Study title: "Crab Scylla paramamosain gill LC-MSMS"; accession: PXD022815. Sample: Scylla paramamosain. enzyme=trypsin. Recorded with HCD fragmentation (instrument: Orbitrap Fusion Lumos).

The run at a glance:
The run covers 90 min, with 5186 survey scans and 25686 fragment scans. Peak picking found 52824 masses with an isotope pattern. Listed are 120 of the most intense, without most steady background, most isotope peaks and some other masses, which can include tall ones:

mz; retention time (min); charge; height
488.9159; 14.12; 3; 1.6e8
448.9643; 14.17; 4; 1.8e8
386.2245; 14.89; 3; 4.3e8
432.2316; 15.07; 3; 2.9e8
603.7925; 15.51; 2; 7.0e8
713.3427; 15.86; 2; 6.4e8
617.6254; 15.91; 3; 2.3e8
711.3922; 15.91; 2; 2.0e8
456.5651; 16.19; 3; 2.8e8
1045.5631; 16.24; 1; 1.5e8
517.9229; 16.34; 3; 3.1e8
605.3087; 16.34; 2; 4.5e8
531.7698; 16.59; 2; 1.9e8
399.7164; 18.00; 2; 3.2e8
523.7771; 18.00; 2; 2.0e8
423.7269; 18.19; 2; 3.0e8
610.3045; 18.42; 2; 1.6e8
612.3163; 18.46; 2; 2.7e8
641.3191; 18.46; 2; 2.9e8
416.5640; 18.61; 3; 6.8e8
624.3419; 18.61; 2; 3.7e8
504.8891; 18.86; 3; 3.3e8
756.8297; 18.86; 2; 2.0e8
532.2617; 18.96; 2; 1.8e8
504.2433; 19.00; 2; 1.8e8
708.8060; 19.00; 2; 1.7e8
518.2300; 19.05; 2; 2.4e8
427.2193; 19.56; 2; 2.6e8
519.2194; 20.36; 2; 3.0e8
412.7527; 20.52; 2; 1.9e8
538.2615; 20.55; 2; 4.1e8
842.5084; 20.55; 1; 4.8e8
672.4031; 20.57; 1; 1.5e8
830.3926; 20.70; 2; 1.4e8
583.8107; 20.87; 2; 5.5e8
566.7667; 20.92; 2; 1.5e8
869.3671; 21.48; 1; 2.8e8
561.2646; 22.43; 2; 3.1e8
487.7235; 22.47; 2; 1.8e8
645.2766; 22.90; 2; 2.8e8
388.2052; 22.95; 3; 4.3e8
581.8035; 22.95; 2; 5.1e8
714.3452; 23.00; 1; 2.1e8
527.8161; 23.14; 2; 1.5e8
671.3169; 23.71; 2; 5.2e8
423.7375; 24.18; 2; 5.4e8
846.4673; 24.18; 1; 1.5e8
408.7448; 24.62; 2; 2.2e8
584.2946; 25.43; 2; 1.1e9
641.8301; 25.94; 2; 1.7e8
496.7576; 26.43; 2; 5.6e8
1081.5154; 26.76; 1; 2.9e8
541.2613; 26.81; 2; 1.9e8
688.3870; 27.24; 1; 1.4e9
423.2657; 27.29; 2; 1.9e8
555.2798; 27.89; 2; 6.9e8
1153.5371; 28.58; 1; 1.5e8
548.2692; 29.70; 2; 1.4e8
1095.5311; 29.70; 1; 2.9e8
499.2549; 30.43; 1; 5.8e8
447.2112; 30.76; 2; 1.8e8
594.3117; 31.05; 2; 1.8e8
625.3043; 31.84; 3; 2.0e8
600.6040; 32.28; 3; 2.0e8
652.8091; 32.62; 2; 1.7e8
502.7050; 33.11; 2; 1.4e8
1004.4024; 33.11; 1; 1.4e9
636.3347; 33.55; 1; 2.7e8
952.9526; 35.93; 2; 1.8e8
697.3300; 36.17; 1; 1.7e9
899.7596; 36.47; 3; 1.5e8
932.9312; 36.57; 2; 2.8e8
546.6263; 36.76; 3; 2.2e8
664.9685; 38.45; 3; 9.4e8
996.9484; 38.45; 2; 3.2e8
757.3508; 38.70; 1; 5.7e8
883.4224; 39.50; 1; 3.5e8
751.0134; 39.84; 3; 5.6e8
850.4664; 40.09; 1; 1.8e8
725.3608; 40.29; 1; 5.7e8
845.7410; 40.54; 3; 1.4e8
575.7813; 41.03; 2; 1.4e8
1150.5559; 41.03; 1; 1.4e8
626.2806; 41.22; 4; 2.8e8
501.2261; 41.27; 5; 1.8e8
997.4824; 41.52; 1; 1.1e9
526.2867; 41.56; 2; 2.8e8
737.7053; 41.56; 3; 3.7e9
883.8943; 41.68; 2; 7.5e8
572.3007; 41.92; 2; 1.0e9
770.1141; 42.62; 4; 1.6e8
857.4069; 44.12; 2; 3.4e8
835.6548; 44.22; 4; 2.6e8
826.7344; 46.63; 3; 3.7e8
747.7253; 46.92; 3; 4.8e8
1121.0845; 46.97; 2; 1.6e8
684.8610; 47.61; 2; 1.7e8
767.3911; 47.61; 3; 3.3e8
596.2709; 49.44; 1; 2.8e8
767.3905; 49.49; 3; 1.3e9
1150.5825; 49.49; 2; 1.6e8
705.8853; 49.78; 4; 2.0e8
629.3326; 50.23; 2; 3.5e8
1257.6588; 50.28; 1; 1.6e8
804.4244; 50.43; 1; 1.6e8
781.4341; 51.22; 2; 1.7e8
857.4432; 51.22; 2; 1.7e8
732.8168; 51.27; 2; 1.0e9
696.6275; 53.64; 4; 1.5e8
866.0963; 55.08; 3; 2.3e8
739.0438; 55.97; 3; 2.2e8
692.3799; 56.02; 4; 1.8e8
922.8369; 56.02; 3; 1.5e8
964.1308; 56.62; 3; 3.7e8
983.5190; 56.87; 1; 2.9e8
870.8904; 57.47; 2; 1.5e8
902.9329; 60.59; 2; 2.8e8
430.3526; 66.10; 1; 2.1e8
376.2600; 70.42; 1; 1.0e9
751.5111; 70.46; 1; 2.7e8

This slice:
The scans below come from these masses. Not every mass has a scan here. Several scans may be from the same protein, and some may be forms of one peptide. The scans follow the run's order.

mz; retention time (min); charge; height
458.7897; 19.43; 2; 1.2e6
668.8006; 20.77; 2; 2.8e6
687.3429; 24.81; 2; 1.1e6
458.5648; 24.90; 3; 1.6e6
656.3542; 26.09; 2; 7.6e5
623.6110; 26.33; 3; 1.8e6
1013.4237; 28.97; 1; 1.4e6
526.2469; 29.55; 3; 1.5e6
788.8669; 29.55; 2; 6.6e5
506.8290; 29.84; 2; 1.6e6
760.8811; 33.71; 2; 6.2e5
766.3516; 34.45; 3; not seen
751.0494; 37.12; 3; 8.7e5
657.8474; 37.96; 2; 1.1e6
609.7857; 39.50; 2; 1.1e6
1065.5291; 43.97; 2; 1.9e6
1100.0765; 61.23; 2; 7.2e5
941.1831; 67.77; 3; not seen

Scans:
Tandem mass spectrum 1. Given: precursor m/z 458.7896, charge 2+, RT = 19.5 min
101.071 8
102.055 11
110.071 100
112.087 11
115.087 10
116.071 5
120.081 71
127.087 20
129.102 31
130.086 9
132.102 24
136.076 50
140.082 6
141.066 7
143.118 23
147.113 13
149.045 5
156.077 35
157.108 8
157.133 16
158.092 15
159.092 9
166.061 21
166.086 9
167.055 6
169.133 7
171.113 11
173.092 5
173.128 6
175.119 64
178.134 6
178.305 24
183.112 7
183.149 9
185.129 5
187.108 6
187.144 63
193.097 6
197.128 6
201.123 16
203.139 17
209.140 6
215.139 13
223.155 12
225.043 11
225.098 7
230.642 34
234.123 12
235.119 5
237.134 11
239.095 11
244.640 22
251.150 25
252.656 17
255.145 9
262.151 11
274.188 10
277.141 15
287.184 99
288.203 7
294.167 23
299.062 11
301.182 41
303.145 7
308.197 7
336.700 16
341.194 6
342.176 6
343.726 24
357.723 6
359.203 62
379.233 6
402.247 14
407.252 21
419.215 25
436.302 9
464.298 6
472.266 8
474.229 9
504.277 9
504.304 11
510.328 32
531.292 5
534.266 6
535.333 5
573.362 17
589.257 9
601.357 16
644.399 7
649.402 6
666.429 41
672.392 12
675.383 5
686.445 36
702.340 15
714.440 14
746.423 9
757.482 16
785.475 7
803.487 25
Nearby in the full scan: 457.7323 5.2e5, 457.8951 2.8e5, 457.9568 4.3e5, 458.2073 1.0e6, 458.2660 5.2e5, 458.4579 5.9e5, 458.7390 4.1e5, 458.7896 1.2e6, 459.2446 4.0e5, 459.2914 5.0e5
ID: IHRPPIAL
Confidence in the match: confident
Protein: Large ribosomal subunit protein eL18 (O3P69_004896, A0AAW0UBG5)
Matched peaks:
m/z 110.07: imm. H
m/z 666.43: y6
m/z 301.18: b5^2
m/z 686.45: a6
m/z 510.33: y5
m/z 251.15: b2
m/z 803.49: y7
m/z 132.10: y1
m/z 407.25: b3
m/z 203.14: y2
m/z 252.66: b4^2
m/z 573.36: a5
m/z 601.36: b5
m/z 757.48: a7
m/z 714.44: b6
m/z 402.25: y7^2
m/z 223.16: a2
m/z 112.09: imm. R-NH3
m/z 504.30: b4
m/z 308.20: PPI internal
m/z 785.48: b7
m/z 357.72: b6^2
m/z 464.30: RPPI internal
m/z 649.40: y6-NH3
m/z 379.23: PPIA internal
m/z 185.13: y2-H2O

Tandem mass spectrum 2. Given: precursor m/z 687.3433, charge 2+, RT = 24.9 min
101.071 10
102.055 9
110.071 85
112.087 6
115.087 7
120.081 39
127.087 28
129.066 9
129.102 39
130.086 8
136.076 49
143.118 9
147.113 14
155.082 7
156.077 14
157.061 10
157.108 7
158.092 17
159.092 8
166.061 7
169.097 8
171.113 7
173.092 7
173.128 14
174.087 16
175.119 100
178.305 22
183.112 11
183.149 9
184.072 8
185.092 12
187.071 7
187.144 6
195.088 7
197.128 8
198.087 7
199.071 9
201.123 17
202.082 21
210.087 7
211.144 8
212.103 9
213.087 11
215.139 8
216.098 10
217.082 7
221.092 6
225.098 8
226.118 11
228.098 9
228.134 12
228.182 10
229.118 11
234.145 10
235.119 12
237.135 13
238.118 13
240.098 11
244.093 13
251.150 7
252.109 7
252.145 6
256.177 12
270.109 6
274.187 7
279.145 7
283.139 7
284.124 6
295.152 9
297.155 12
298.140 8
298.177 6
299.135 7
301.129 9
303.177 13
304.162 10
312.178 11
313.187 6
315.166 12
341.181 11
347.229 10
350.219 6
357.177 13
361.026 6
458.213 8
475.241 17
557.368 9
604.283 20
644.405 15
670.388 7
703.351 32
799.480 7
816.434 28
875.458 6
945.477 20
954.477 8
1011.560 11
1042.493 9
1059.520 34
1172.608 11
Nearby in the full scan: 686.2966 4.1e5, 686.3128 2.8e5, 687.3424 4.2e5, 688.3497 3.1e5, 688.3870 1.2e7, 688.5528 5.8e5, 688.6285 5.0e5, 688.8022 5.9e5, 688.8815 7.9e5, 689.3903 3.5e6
ID: NSLNELVEYHR
Confidence in the match: confident
Protein: Protein E(Sev)2B (O3P69_008092, A0AAW0T046)
Matched peaks:
m/z 175.12: y1
m/z 110.07: imm. H
m/z 136.08: imm. Y
m/z 1059.52: y8
m/z 703.35: y5
m/z 816.43: y6
m/z 202.08: b2
m/z 945.48: y7
m/z 604.28: y4
m/z 158.09: y1-NH3
m/z 475.24: y3
m/z 174.09: a2
m/z 357.18: LNE internal
m/z 315.17: b3
m/z 297.16: b3-H2O
m/z 312.18: y2
m/z 1172.61: y9
m/z 1042.49: y8-NH3
m/z 102.06: imm. E
m/z 295.15: y2-NH3
m/z 184.07: b2-H2O
m/z 458.21: y3-NH3
m/z 298.14: b3-NH3
m/z 157.11: y1-H2O
m/z 112.09: imm. R-NH3

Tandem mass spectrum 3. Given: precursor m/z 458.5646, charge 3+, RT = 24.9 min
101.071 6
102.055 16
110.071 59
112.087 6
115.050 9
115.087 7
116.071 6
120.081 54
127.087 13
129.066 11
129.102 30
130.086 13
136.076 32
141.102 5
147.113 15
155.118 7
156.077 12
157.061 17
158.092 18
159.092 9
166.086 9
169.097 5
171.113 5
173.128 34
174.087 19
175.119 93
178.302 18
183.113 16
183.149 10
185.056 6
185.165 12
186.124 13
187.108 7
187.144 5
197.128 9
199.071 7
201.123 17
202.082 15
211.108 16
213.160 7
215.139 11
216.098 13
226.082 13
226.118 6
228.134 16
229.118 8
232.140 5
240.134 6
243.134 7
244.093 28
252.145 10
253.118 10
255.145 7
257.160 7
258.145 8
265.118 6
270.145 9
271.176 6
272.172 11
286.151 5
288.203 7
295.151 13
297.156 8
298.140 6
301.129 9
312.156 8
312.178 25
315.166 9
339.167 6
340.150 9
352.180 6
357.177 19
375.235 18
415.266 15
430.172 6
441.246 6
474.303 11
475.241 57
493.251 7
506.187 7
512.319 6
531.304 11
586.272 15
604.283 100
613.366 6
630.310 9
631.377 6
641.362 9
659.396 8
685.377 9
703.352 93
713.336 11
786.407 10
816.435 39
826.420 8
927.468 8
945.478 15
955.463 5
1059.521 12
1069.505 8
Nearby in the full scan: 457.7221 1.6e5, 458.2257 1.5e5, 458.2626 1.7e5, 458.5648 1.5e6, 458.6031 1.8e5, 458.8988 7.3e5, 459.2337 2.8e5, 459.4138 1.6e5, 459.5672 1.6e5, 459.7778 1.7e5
The same neutral mass as scan 2, at another charge and at about the same time. Shared peaks include that scan's y1, y2, y3, y4, y5, y6, y7 and y8.
ID: NSLNELVEYHR
Confidence in the match: confident
Protein: Protein E(Sev)2B (O3P69_008092, A0AAW0T046)
Matched peaks:
m/z 604.28: y4
m/z 703.35: y5
m/z 175.12: y1
m/z 110.07: imm. H
m/z 475.24: y3
m/z 816.44: y6
m/z 173.13: SL-CO internal
m/z 136.08: imm. Y
m/z 244.09: NE internal
m/z 312.18: y2
m/z 174.09: a2
m/z 357.18: LNE internal
m/z 158.09: y1-NH3
m/z 201.12: SL internal
m/z 211.11: VE-H2O internal
m/z 228.13: LN internal
m/z 102.06: imm. E
m/z 183.11: SL-H2O internal
m/z 586.27: y4-H2O
m/z 202.08: b2
m/z 945.48: y7
m/z 295.15: y2-NH3
m/z 226.08: NE-H2O internal
m/z 216.10: NE-CO internal
m/z 1059.52: y8
m/z 185.17: LV-CO internal
m/z 215.14: EL-CO internal
m/z 315.17: b3
m/z 301.13: YH internal
m/z 927.47: y7-H2O
m/z 229.12: VE internal
m/z 297.16: b3-H2O
m/z 213.16: LV internal
m/z 243.13: EL internal
m/z 185.06: b2-NH3
m/z 352.18: y5^2
m/z 112.09: imm. R-NH3
m/z 339.17: LNE-H2O internal
m/z 430.17: EYH internal
m/z 298.14: b3-NH3

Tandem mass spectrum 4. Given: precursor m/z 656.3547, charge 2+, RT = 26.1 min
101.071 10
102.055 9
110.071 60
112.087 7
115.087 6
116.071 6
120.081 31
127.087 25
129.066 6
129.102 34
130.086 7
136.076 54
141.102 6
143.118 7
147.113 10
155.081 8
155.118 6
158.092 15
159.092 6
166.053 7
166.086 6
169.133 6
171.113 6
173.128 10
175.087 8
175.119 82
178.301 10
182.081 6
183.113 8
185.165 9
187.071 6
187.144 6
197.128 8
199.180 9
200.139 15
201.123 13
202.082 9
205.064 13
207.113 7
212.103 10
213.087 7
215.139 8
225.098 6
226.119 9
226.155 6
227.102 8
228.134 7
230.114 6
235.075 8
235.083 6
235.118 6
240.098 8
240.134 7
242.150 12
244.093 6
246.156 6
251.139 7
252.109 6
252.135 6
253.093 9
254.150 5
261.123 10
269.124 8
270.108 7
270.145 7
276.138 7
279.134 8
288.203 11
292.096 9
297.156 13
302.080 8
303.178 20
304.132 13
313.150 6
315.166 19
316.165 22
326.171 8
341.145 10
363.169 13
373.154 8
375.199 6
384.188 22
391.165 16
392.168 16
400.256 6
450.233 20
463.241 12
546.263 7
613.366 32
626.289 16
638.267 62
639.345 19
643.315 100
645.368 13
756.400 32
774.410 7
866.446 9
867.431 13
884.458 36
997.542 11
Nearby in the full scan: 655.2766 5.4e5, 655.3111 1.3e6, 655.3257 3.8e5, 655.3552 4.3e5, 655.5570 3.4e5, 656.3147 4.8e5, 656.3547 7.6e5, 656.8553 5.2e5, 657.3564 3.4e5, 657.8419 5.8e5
ID: LSNIQLPGGEQR
Confidence in the match: confident
Protein: S1 motif domain-containing protein (O3P69_003264, A0AAW0UK70)
Matched peaks:
m/z 643.32: y6
m/z 175.12: y1
m/z 884.46: y8
m/z 756.40: y7
m/z 303.18: y2
m/z 315.17: b3
m/z 626.29: y6-NH3
m/z 158.09: y1-NH3
m/z 297.16: b3-H2O
m/z 867.43: y8-NH3
m/z 201.12: b2
m/z 997.54: y9
m/z 212.10: PGG internal
m/z 341.15: PGGE internal
m/z 101.07: imm. Q
m/z 173.13: a2
m/z 866.45: y8-H2O
m/z 102.06: imm. E
m/z 183.11: b2-H2O
m/z 112.09: imm. R-NH3
m/z 546.26: y5
m/z 244.09: GGE internal

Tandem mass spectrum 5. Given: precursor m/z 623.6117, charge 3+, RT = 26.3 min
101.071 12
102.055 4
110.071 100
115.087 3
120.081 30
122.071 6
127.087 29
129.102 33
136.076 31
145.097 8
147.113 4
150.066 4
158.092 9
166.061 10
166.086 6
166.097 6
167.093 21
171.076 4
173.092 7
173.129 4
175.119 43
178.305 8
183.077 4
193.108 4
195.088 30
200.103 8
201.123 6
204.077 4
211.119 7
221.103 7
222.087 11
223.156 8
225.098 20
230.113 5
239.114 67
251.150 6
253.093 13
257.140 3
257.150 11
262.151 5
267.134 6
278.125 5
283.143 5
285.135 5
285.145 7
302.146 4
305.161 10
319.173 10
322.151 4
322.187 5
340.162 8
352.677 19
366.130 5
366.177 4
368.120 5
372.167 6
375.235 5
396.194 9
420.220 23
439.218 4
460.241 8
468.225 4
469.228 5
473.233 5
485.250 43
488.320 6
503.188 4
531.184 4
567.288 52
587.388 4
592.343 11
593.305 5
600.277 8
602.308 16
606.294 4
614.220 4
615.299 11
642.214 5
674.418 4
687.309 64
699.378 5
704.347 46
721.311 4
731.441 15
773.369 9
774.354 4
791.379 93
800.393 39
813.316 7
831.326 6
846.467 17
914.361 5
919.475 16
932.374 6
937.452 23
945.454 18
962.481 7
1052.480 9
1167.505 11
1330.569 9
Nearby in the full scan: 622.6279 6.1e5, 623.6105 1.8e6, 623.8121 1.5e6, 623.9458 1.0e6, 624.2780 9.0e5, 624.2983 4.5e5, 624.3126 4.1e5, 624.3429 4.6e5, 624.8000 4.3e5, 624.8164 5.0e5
ID: THTAQYDDHISDYFR
Confidence in the match: confident
Protein: Bifunctional purine biosynthesis protein ATIC (O3P69_017433, A0AAW0TWC8)
Matched peaks:
m/z 110.07: imm. H
m/z 239.11: b2
m/z 687.31: y5
m/z 485.25: y3
m/z 175.12: y1
m/z 800.39: y6
m/z 136.08: imm. Y
m/z 120.08: imm. F
m/z 937.45: y7
m/z 225.10: DH-CO internal
m/z 253.09: DH internal
m/z 101.07: imm. Q
m/z 1167.51: y9
m/z 305.16: y2-NH3
m/z 158.09: y1-NH3
m/z 1330.57: y10
m/z 1052.48: y8
m/z 145.10: TA-CO internal
m/z 600.28: y4
m/z 340.16: b3
m/z 223.16: HI-CO internal
m/z 200.10: AQ internal
m/z 221.10: b2-H2O
m/z 173.09: TA internal
m/z 211.12: a2
m/z 932.37: b8
m/z 251.15: HI internal
m/z 201.12: IS internal
m/z 366.13: SDY internal
m/z 368.12: DDH internal
m/z 322.19: y2
m/z 914.36: b8-H2O
m/z 469.23: y7^2
m/z 468.23: y3-NH3
m/z 366.18: DHI internal
m/z 322.15: b3-H2O
m/z 531.18: YDDH internal
m/z 173.13: IS-CO internal

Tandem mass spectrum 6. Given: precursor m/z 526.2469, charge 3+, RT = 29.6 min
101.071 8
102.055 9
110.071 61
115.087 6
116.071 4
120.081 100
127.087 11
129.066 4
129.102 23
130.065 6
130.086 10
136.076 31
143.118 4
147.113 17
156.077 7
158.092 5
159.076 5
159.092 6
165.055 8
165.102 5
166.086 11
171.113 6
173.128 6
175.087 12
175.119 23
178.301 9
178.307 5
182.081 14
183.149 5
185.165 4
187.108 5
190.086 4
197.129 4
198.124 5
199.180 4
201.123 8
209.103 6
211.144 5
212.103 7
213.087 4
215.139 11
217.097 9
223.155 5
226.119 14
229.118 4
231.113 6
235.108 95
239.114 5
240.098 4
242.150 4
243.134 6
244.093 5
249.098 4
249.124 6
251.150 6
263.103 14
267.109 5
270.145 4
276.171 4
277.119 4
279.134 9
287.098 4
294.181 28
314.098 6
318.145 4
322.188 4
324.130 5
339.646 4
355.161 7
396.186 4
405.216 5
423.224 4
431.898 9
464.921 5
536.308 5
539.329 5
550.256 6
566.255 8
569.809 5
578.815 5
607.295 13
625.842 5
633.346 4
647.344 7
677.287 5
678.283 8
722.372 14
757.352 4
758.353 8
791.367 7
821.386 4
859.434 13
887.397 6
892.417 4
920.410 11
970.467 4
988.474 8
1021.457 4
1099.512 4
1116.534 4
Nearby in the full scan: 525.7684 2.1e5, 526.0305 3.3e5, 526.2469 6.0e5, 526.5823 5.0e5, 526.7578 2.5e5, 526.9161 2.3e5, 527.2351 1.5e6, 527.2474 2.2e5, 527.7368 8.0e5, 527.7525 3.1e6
ID: DFTPQEHGELEFK
Confidence in the match: confident
Protein: Protein E(Sev)2B (O3P69_008092, A0AAW0T046)
Matched peaks:
m/z 120.08: imm. F
m/z 235.11: a2
m/z 110.07: imm. H
m/z 294.18: y2
m/z 129.10: y1-H2O
m/z 147.11: y1
m/z 722.37: y6
m/z 226.12: PQ internal
m/z 263.10: b2
m/z 859.43: y7
m/z 607.30: y10^2
m/z 215.14: EL-CO internal
m/z 130.09: y1-NH3
m/z 102.06: imm. E
m/z 678.28: PQEHGE internal
m/z 988.47: y8
m/z 101.07: imm. Q
m/z 647.34: y5-H2O
m/z 355.16: PQE internal
m/z 550.26: y9-NH3^2
m/z 249.12: FT internal
m/z 243.13: EL internal
m/z 231.11: FT-H2O internal
m/z 536.31: y4
m/z 239.11: EH-CO internal
m/z 198.12: PQ-CO internal
m/z 267.11: EH internal
m/z 405.22: y3-H2O
m/z 324.13: EHG internal
m/z 1099.51: y9-NH3
m/z 1116.53: y9
m/z 277.12: EF internal
m/z 970.47: y8-H2O
m/z 249.10: EH-H2O internal
m/z 276.17: y2-H2O
m/z 423.22: y3

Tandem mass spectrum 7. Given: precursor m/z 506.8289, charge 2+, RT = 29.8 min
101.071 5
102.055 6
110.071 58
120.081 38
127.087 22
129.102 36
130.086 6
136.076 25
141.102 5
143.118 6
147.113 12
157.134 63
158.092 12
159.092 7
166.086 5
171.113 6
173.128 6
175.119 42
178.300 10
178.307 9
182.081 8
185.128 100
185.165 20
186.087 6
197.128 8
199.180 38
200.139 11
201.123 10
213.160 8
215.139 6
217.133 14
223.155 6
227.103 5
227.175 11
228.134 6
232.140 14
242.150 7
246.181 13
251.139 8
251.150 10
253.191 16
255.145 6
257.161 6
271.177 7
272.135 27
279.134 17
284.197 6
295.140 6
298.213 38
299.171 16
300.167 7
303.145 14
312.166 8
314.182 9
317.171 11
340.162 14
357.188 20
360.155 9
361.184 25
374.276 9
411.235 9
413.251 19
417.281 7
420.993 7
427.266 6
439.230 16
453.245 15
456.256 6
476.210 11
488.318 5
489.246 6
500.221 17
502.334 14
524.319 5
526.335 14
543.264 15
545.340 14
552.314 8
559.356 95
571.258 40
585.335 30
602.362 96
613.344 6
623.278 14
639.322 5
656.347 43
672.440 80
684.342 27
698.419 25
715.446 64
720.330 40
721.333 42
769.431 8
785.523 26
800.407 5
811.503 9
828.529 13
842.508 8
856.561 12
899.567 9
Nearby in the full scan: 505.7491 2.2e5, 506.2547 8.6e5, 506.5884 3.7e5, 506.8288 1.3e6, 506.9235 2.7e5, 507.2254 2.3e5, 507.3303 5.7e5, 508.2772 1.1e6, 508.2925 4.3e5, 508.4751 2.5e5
ID: IINVQAKVK
Confidence in the match: likely
Protein: Membrane insertase YidC/Oxa/ALB C-terminal domain-containing protein (O3P69_018694, A0AAW0STE5), if the peptide is right
Matched peaks:
m/z 672.44: y6
m/z 199.18: a2
m/z 129.10: y1-H2O
m/z 246.18: y2
m/z 147.11: y1
m/z 227.18: b2
m/z 899.57: y8
m/z 374.28: y3
m/z 130.09: y1-NH3
m/z 101.07: imm. Q

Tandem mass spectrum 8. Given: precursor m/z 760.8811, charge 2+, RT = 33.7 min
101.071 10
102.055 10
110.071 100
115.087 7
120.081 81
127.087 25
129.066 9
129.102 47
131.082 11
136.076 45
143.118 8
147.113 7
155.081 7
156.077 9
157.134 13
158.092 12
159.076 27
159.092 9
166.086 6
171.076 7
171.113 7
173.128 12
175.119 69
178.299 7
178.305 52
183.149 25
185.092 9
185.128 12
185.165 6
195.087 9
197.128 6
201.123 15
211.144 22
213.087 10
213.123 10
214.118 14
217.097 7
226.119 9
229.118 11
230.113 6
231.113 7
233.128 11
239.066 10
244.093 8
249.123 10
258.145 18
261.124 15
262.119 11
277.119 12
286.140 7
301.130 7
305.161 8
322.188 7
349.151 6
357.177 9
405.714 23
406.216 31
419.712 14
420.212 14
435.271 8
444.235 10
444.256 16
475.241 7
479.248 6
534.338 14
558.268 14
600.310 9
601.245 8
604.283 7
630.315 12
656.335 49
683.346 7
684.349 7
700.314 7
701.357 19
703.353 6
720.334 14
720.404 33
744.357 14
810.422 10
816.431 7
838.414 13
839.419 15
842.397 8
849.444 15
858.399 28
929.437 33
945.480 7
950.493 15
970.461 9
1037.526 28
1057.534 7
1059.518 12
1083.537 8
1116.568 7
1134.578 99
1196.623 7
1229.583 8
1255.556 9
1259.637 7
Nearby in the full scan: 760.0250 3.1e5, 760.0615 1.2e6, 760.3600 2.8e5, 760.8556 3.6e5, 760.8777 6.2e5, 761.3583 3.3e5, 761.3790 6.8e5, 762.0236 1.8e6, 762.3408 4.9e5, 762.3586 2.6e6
Against scan 2, the neutral mass is about 147.08 Da heavier. Shared peaks include scan 2's y1, y3, y4, y5, y6, y7 and y8. Moved by the same mass: that scan's b2 to 349.15 (b3 here).
ID: FNSLNELVEYHR
Confidence in the match: confident
Protein: Protein E(Sev)2B (O3P69_008092, A0AAW0T046)
Matched peaks:
m/z 110.07: imm. H
m/z 120.08: imm. F
m/z 175.12: y1
m/z 136.08: imm. Y
m/z 558.27: b5-H2O
m/z 1059.52: y8
m/z 158.09: y1-NH3
m/z 630.32: y10^2
m/z 262.12: b2
m/z 102.06: imm. E
m/z 357.18: LNE internal
m/z 816.43: y6
m/z 1259.64: y10
m/z 475.24: y3
m/z 604.28: y4
m/z 945.48: y7
m/z 349.15: b3
m/z 703.35: y5

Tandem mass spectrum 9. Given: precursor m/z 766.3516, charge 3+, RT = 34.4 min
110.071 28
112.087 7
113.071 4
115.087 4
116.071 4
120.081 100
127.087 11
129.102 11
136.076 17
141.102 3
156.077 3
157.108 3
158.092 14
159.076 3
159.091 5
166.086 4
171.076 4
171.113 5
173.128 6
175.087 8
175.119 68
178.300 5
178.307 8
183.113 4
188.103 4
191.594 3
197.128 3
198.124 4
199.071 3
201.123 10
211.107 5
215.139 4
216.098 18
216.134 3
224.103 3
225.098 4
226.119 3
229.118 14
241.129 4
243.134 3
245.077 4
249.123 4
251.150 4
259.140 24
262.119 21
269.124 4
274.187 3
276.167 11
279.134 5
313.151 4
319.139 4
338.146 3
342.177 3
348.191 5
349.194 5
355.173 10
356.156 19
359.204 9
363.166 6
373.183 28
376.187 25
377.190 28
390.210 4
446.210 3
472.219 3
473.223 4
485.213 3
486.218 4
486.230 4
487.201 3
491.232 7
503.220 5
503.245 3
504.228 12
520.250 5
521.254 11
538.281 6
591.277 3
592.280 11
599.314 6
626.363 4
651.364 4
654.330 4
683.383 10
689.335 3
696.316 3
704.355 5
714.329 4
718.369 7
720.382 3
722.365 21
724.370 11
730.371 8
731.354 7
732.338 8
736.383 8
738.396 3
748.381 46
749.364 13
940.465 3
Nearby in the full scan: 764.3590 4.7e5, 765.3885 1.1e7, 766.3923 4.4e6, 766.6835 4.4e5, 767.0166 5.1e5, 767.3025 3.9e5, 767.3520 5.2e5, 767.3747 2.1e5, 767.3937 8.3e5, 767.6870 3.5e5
ID: RVDDLM(ox)TSFSDSEDGPGLPSR
Confidence in the match: probable
Protein: Uncharacterized protein (O3P69_004215, A0AAW0UFM1)
Matched peaks:
m/z 120.08: b2-NH3^2
m/z 175.12: y1
m/z 158.09: y1-NH3
m/z 683.38: y7
m/z 359.20: y3
m/z 112.09: imm. R-NH3
m/z 599.31: b5
m/z 486.23: b4
m/z 626.36: y6
m/z 342.18: y3-NH3
m/z 157.11: y1-H2O

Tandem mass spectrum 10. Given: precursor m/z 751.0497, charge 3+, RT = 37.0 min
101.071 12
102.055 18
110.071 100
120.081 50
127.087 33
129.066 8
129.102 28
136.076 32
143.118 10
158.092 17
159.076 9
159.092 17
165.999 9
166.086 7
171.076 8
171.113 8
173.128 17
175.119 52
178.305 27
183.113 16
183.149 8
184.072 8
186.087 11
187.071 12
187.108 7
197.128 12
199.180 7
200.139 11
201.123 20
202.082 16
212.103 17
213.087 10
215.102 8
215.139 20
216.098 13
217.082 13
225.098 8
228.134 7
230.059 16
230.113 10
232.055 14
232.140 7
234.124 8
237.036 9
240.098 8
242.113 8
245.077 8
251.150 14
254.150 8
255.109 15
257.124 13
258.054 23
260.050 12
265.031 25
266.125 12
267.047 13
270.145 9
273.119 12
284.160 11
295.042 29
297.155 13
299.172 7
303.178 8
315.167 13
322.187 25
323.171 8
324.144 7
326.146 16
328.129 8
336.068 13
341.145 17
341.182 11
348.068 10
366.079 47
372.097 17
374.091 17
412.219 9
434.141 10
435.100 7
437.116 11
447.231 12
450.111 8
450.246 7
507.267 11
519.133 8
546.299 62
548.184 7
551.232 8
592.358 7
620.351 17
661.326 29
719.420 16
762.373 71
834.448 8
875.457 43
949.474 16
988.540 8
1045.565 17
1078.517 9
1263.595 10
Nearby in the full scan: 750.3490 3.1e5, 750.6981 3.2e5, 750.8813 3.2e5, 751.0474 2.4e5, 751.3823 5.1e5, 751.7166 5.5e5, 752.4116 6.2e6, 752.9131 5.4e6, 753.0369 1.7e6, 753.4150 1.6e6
ID: ALHQGLVDDEQGLITDVNTGR
Confidence in the match: confident
Protein: Microtubule-actin cross-linking factor 1 (O3P69_011965, A0AAW0SK90)
Matched peaks:
m/z 110.07: imm. H
m/z 762.37: y7
m/z 546.30: y5
m/z 175.12: y1
m/z 875.46: y8
m/z 661.33: y6
m/z 322.19: b3
m/z 102.06: imm. E
m/z 1045.57: y10
m/z 620.35: b6
m/z 158.09: y1-NH3
m/z 719.42: b7
m/z 949.47: b9
m/z 255.11: NTG-H2O internal
m/z 315.17: VNT internal
m/z 297.16: VNT-H2O internal
m/z 101.07: imm. Q
m/z 273.12: NTG internal
m/z 447.23: y4
m/z 507.27: b5
m/z 1263.60: b12
m/z 1078.52: b10
m/z 988.54: y9
m/z 834.45: b8
m/z 232.14: y2
m/z 450.25: b4
m/z 592.36: a6
m/z 299.17: QGL internal

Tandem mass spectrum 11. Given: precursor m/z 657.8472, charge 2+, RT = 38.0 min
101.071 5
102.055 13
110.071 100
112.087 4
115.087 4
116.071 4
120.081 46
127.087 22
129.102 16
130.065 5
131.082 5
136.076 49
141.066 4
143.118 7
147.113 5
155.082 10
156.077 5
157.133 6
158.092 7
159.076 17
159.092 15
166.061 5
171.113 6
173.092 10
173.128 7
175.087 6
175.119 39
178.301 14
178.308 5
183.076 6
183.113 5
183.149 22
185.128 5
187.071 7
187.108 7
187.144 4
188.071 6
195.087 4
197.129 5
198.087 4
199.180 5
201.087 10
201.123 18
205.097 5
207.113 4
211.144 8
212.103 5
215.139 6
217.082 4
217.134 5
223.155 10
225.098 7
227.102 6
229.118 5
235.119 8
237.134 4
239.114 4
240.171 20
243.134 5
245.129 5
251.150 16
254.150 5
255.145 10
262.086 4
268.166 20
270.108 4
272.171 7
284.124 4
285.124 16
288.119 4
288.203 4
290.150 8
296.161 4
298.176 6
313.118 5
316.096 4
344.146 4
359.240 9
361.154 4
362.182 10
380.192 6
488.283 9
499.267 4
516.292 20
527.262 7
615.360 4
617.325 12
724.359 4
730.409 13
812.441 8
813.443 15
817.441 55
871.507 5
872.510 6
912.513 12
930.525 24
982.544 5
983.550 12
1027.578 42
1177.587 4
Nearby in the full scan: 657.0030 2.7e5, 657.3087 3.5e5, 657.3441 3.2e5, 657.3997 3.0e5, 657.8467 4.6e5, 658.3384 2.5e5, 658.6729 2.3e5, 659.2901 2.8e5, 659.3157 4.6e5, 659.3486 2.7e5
ID: TGEPLSLEEAIR
Confidence in the match: confident
Protein: Microtubule-actin cross-linking factor 1 (O3P69_011965, A0AAW0SK90)
Matched peaks:
m/z 817.44: y7
m/z 1027.58: y9
m/z 175.12: y1
m/z 930.53: y8
m/z 159.08: b2
m/z 730.41: y6
m/z 102.06: imm. E
m/z 617.33: y5
m/z 912.51: y8-H2O
m/z 488.28: y4
m/z 359.24: y3
m/z 158.09: y1-NH3
m/z 298.18: PLS internal
m/z 131.08: a2
m/z 112.09: imm. R-NH3
m/z 270.11: b3-H2O
m/z 141.07: b2-H2O
m/z 288.12: b3
m/z 284.12: GEP internal
m/z 288.20: y2

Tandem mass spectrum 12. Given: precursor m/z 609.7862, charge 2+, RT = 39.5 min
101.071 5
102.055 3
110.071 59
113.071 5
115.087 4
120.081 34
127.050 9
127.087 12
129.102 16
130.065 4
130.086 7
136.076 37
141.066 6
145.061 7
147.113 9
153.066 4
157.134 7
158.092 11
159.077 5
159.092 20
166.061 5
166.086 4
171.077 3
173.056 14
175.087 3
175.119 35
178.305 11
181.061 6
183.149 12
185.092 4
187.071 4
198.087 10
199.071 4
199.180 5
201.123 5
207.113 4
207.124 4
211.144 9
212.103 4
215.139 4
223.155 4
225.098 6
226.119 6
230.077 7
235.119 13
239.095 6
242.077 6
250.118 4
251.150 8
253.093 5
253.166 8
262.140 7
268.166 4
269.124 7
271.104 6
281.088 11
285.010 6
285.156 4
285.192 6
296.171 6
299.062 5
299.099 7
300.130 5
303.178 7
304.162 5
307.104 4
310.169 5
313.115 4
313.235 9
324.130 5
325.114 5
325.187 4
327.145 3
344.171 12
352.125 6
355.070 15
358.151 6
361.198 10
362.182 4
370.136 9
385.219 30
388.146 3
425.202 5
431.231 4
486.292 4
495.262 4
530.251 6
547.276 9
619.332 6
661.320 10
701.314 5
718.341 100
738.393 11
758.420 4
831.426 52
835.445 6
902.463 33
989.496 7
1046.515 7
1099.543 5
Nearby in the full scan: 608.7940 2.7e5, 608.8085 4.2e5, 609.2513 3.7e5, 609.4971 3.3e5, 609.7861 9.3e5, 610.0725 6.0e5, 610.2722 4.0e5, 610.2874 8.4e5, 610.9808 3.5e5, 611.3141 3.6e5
ID: GDGSAIGNWWR
Confidence in the match: confident
Protein: Uncharacterized protein (O3P69_001534, A0AAW0UY49)
Matched peaks:
m/z 718.34: y5
m/z 831.43: y6
m/z 175.12: y1
m/z 902.46: y7
m/z 159.09: imm. W
m/z 173.06: b2
m/z 344.17: y2-NH3
m/z 158.09: y1-NH3
m/z 661.32: y4
m/z 361.20: y2
m/z 370.14: b5-H2O
m/z 547.28: y3
m/z 989.50: y8
m/z 299.10: b4-H2O
m/z 230.08: b3
m/z 145.06: a2
m/z 1046.52: y9
m/z 530.25: y3-NH3
m/z 358.15: GNW internal
m/z 701.31: y5-NH3
m/z 285.16: IGN internal
m/z 388.15: b5

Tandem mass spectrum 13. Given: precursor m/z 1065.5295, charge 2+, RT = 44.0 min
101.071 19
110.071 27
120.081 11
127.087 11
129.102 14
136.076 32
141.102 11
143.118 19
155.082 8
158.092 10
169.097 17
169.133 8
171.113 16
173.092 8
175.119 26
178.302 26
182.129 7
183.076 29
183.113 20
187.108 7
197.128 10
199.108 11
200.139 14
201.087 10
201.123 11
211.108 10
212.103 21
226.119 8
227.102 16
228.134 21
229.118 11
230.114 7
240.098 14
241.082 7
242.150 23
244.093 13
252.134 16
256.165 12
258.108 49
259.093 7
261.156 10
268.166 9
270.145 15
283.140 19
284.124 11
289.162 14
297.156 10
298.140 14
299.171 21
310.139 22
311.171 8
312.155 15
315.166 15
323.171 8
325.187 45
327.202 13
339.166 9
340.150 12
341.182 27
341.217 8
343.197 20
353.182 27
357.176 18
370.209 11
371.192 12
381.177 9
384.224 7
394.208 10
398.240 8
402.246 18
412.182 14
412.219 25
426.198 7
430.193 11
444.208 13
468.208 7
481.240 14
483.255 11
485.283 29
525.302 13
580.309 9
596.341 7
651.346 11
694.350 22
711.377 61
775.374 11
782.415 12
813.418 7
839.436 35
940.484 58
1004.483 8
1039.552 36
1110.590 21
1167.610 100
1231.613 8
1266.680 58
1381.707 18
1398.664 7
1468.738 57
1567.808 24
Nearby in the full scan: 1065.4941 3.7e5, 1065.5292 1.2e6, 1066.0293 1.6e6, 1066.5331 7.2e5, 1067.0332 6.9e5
ID: EAGLQVSDVGAVTGAPEM(ox)LGGR
Confidence in the match: probable
Protein: Bifunctional purine biosynthesis protein ATIC (O3P69_017433, A0AAW0TWC8)
Matched peaks:
m/z 1167.61: y13-CH4SO
m/z 711.38: y7-CH4SO
m/z 1266.68: y14-CH4SO
m/z 940.48: y10-CH4SO
m/z 1468.74: y16-CH4SO
m/z 258.11: b3
m/z 1039.55: y11-CH4SO
m/z 839.44: y9-CH4SO
m/z 183.08: b2-H2O
m/z 485.28: y5-CH4SO
m/z 353.18: b4-H2O
m/z 175.12: y1
m/z 1567.81: y17-CH4SO
m/z 1110.59: y12-CH4SO
m/z 343.20: a4
m/z 101.07: imm. Q
m/z 402.25: y4
m/z 1381.71: y15-CH4SO
m/z 289.16: y3
m/z 481.24: b5-H2O
m/z 240.10: b3-H2O
m/z 371.19: b4
m/z 782.42: y8-CH4SO
m/z 775.37: y7
m/z 158.09: y1-NH3
m/z 201.09: b2
m/z 580.31: b6-H2O
m/z 1004.48: y10
m/z 1231.61: y13
m/z 173.09: a2
m/z 230.11: a3

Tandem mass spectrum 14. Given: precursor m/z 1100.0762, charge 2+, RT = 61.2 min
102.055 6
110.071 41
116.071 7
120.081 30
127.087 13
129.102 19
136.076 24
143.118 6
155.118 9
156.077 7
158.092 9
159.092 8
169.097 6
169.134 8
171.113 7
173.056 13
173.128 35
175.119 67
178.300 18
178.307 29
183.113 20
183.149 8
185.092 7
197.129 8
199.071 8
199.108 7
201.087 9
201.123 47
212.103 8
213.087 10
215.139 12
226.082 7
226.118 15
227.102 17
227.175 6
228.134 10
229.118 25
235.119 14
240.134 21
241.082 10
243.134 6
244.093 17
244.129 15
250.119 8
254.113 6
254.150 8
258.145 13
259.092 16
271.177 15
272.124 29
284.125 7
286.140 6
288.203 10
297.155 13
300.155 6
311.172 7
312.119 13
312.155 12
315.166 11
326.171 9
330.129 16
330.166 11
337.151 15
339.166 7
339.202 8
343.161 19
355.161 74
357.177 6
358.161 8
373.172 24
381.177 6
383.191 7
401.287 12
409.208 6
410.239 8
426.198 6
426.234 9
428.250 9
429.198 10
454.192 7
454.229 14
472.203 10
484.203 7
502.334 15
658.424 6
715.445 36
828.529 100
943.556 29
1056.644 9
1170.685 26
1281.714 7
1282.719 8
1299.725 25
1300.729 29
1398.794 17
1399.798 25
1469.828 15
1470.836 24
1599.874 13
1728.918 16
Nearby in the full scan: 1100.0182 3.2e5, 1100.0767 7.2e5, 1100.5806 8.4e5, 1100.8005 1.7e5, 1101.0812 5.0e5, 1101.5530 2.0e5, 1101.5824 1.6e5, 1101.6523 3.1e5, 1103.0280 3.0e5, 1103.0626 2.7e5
ID: DGVTVEEAVENIDIGGVTLLR
Confidence in the match: confident
Protein: Bifunctional purine biosynthesis protein ATIC (O3P69_017433, A0AAW0TWC8)
Matched peaks:
m/z 828.53: y8
m/z 355.16: b4-H2O
m/z 175.12: y1
m/z 715.45: y7
m/z 1300.73: y12 13C
m/z 943.56: y9
m/z 272.12: b3
m/z 1170.69: y11
m/z 1399.80: y13 13C
m/z 1299.73: y12
m/z 373.17: b4
m/z 1470.84: y14 13C
m/z 240.13: GVT-H2O internal
m/z 343.16: VEN internal
m/z 1398.79: y13
m/z 330.13: EEA internal
m/z 1469.83: y14
m/z 244.13: a3
m/z 502.33: y4
m/z 271.18: y2-NH3
m/z 454.23: b5-H2O
m/z 173.06: b2
m/z 312.12: EEA-H2O internal
m/z 258.15: GVT internal
m/z 401.29: y3
m/z 312.16: TVE-H2O internal
m/z 330.17: TVE internal
m/z 315.17: GGVT internal
m/z 288.20: y2
m/z 228.13: IGG internal
m/z 429.20: VEEA internal
m/z 472.20: ENID internal
m/z 158.09: y1-NH3
m/z 1056.64: y10
m/z 1282.72: y12-H2O 13C
m/z 358.16: VEE internal
m/z 1281.71: y12-H2O
m/z 339.17: ENI-H2O internal
m/z 300.16: EAV internal
m/z 286.14: DIG internal
m/z 102.06: imm. E
m/z 254.11: b3-H2O
m/z 658.42: y6
m/z 357.18: ENI internal

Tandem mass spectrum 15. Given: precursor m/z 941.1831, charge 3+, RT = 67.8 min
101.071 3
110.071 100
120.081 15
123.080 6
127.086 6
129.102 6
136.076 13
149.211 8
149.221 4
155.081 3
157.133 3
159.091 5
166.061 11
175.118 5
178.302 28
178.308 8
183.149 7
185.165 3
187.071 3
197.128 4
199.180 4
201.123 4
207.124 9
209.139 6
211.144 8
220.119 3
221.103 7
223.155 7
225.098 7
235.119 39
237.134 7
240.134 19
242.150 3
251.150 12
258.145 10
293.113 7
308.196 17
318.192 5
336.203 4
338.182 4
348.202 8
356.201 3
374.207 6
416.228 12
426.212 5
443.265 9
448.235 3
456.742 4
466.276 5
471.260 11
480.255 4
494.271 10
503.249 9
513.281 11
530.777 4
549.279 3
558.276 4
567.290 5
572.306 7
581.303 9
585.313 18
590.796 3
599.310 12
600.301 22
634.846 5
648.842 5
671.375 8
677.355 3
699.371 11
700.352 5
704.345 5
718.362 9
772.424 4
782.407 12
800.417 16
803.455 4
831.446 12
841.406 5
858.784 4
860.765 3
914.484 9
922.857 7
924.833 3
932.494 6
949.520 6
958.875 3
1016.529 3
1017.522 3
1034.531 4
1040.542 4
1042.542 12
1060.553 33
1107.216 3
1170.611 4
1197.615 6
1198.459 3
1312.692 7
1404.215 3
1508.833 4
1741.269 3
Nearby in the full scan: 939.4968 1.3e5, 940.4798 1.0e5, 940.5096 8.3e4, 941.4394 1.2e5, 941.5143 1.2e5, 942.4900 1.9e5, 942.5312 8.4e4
ID: unidentified

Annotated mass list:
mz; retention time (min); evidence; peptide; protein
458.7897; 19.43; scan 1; IHRPPIAL; Large ribosomal subunit protein eL18 (A0AAW0UBG5)
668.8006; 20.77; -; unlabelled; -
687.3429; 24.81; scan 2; NSLNELVEYHR; Protein E(Sev)2B (A0AAW0T046)
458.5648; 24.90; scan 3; NSLNELVEYHR; Protein E(Sev)2B (A0AAW0T046)
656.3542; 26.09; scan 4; LSNIQLPGGEQR; S1 motif domain-containing protein (A0AAW0UK70)
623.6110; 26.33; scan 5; THTAQYDDHISDYFR; Bifunctional purine biosynthesis protein ATIC (A0AAW0TWC8)
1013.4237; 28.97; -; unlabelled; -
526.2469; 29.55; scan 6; DFTPQEHGELEFK; Protein E(Sev)2B (A0AAW0T046)
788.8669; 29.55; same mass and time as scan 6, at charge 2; DFTPQEHGELEFK; Protein E(Sev)2B (A0AAW0T046)
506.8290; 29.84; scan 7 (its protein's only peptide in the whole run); IINVQAKVK (uncertain); Membrane insertase YidC/Oxa/ALB C-terminal domain-containing protein (A0AAW0STE5), if the peptide is right (rests on one peptide)
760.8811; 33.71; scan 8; FNSLNELVEYHR; Protein E(Sev)2B (A0AAW0T046)
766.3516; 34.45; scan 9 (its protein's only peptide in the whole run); RVDDLM(ox)TSFSDSEDGPGLPSR; Uncharacterized protein (A0AAW0UFM1) (rests on one peptide)
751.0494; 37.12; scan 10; ALHQGLVDDEQGLITDVNTGR; Microtubule-actin cross-linking factor 1 (A0AAW0SK90)
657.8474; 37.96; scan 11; TGEPLSLEEAIR; Microtubule-actin cross-linking factor 1 (A0AAW0SK90)
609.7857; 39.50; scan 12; GDGSAIGNWWR; Uncharacterized protein (A0AAW0UY49)
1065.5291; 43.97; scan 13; EAGLQVSDVGAVTGAPEM(ox)LGGR; Bifunctional purine biosynthesis protein ATIC (A0AAW0TWC8)
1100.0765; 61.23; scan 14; DGVTVEEAVENIDIGGVTLLR; Bifunctional purine biosynthesis protein ATIC (A0AAW0TWC8)
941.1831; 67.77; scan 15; unlabelled; -

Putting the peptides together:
- Scans 2, 3, 6 and 8: 3 peptides of Protein E(Sev)2B (O3P69_008092, A0AAW0T046). These scans cover residues 124-135 and 162-174 of its 211 residues.
- Scans 5, 13 and 14: 3 peptides of Bifunctional purine biosynthesis protein ATIC (O3P69_017433, A0AAW0TWC8). These scans cover residues 44-65, 115-135 and 181-195 of its 592 residues.
- Scans 10 and 11: 2 peptides of Microtubule-actin cross-linking factor 1 (O3P69_011965, A0AAW0SK90). These scans cover residues 3513-3524 and 3766-3786 of its 4751 residues.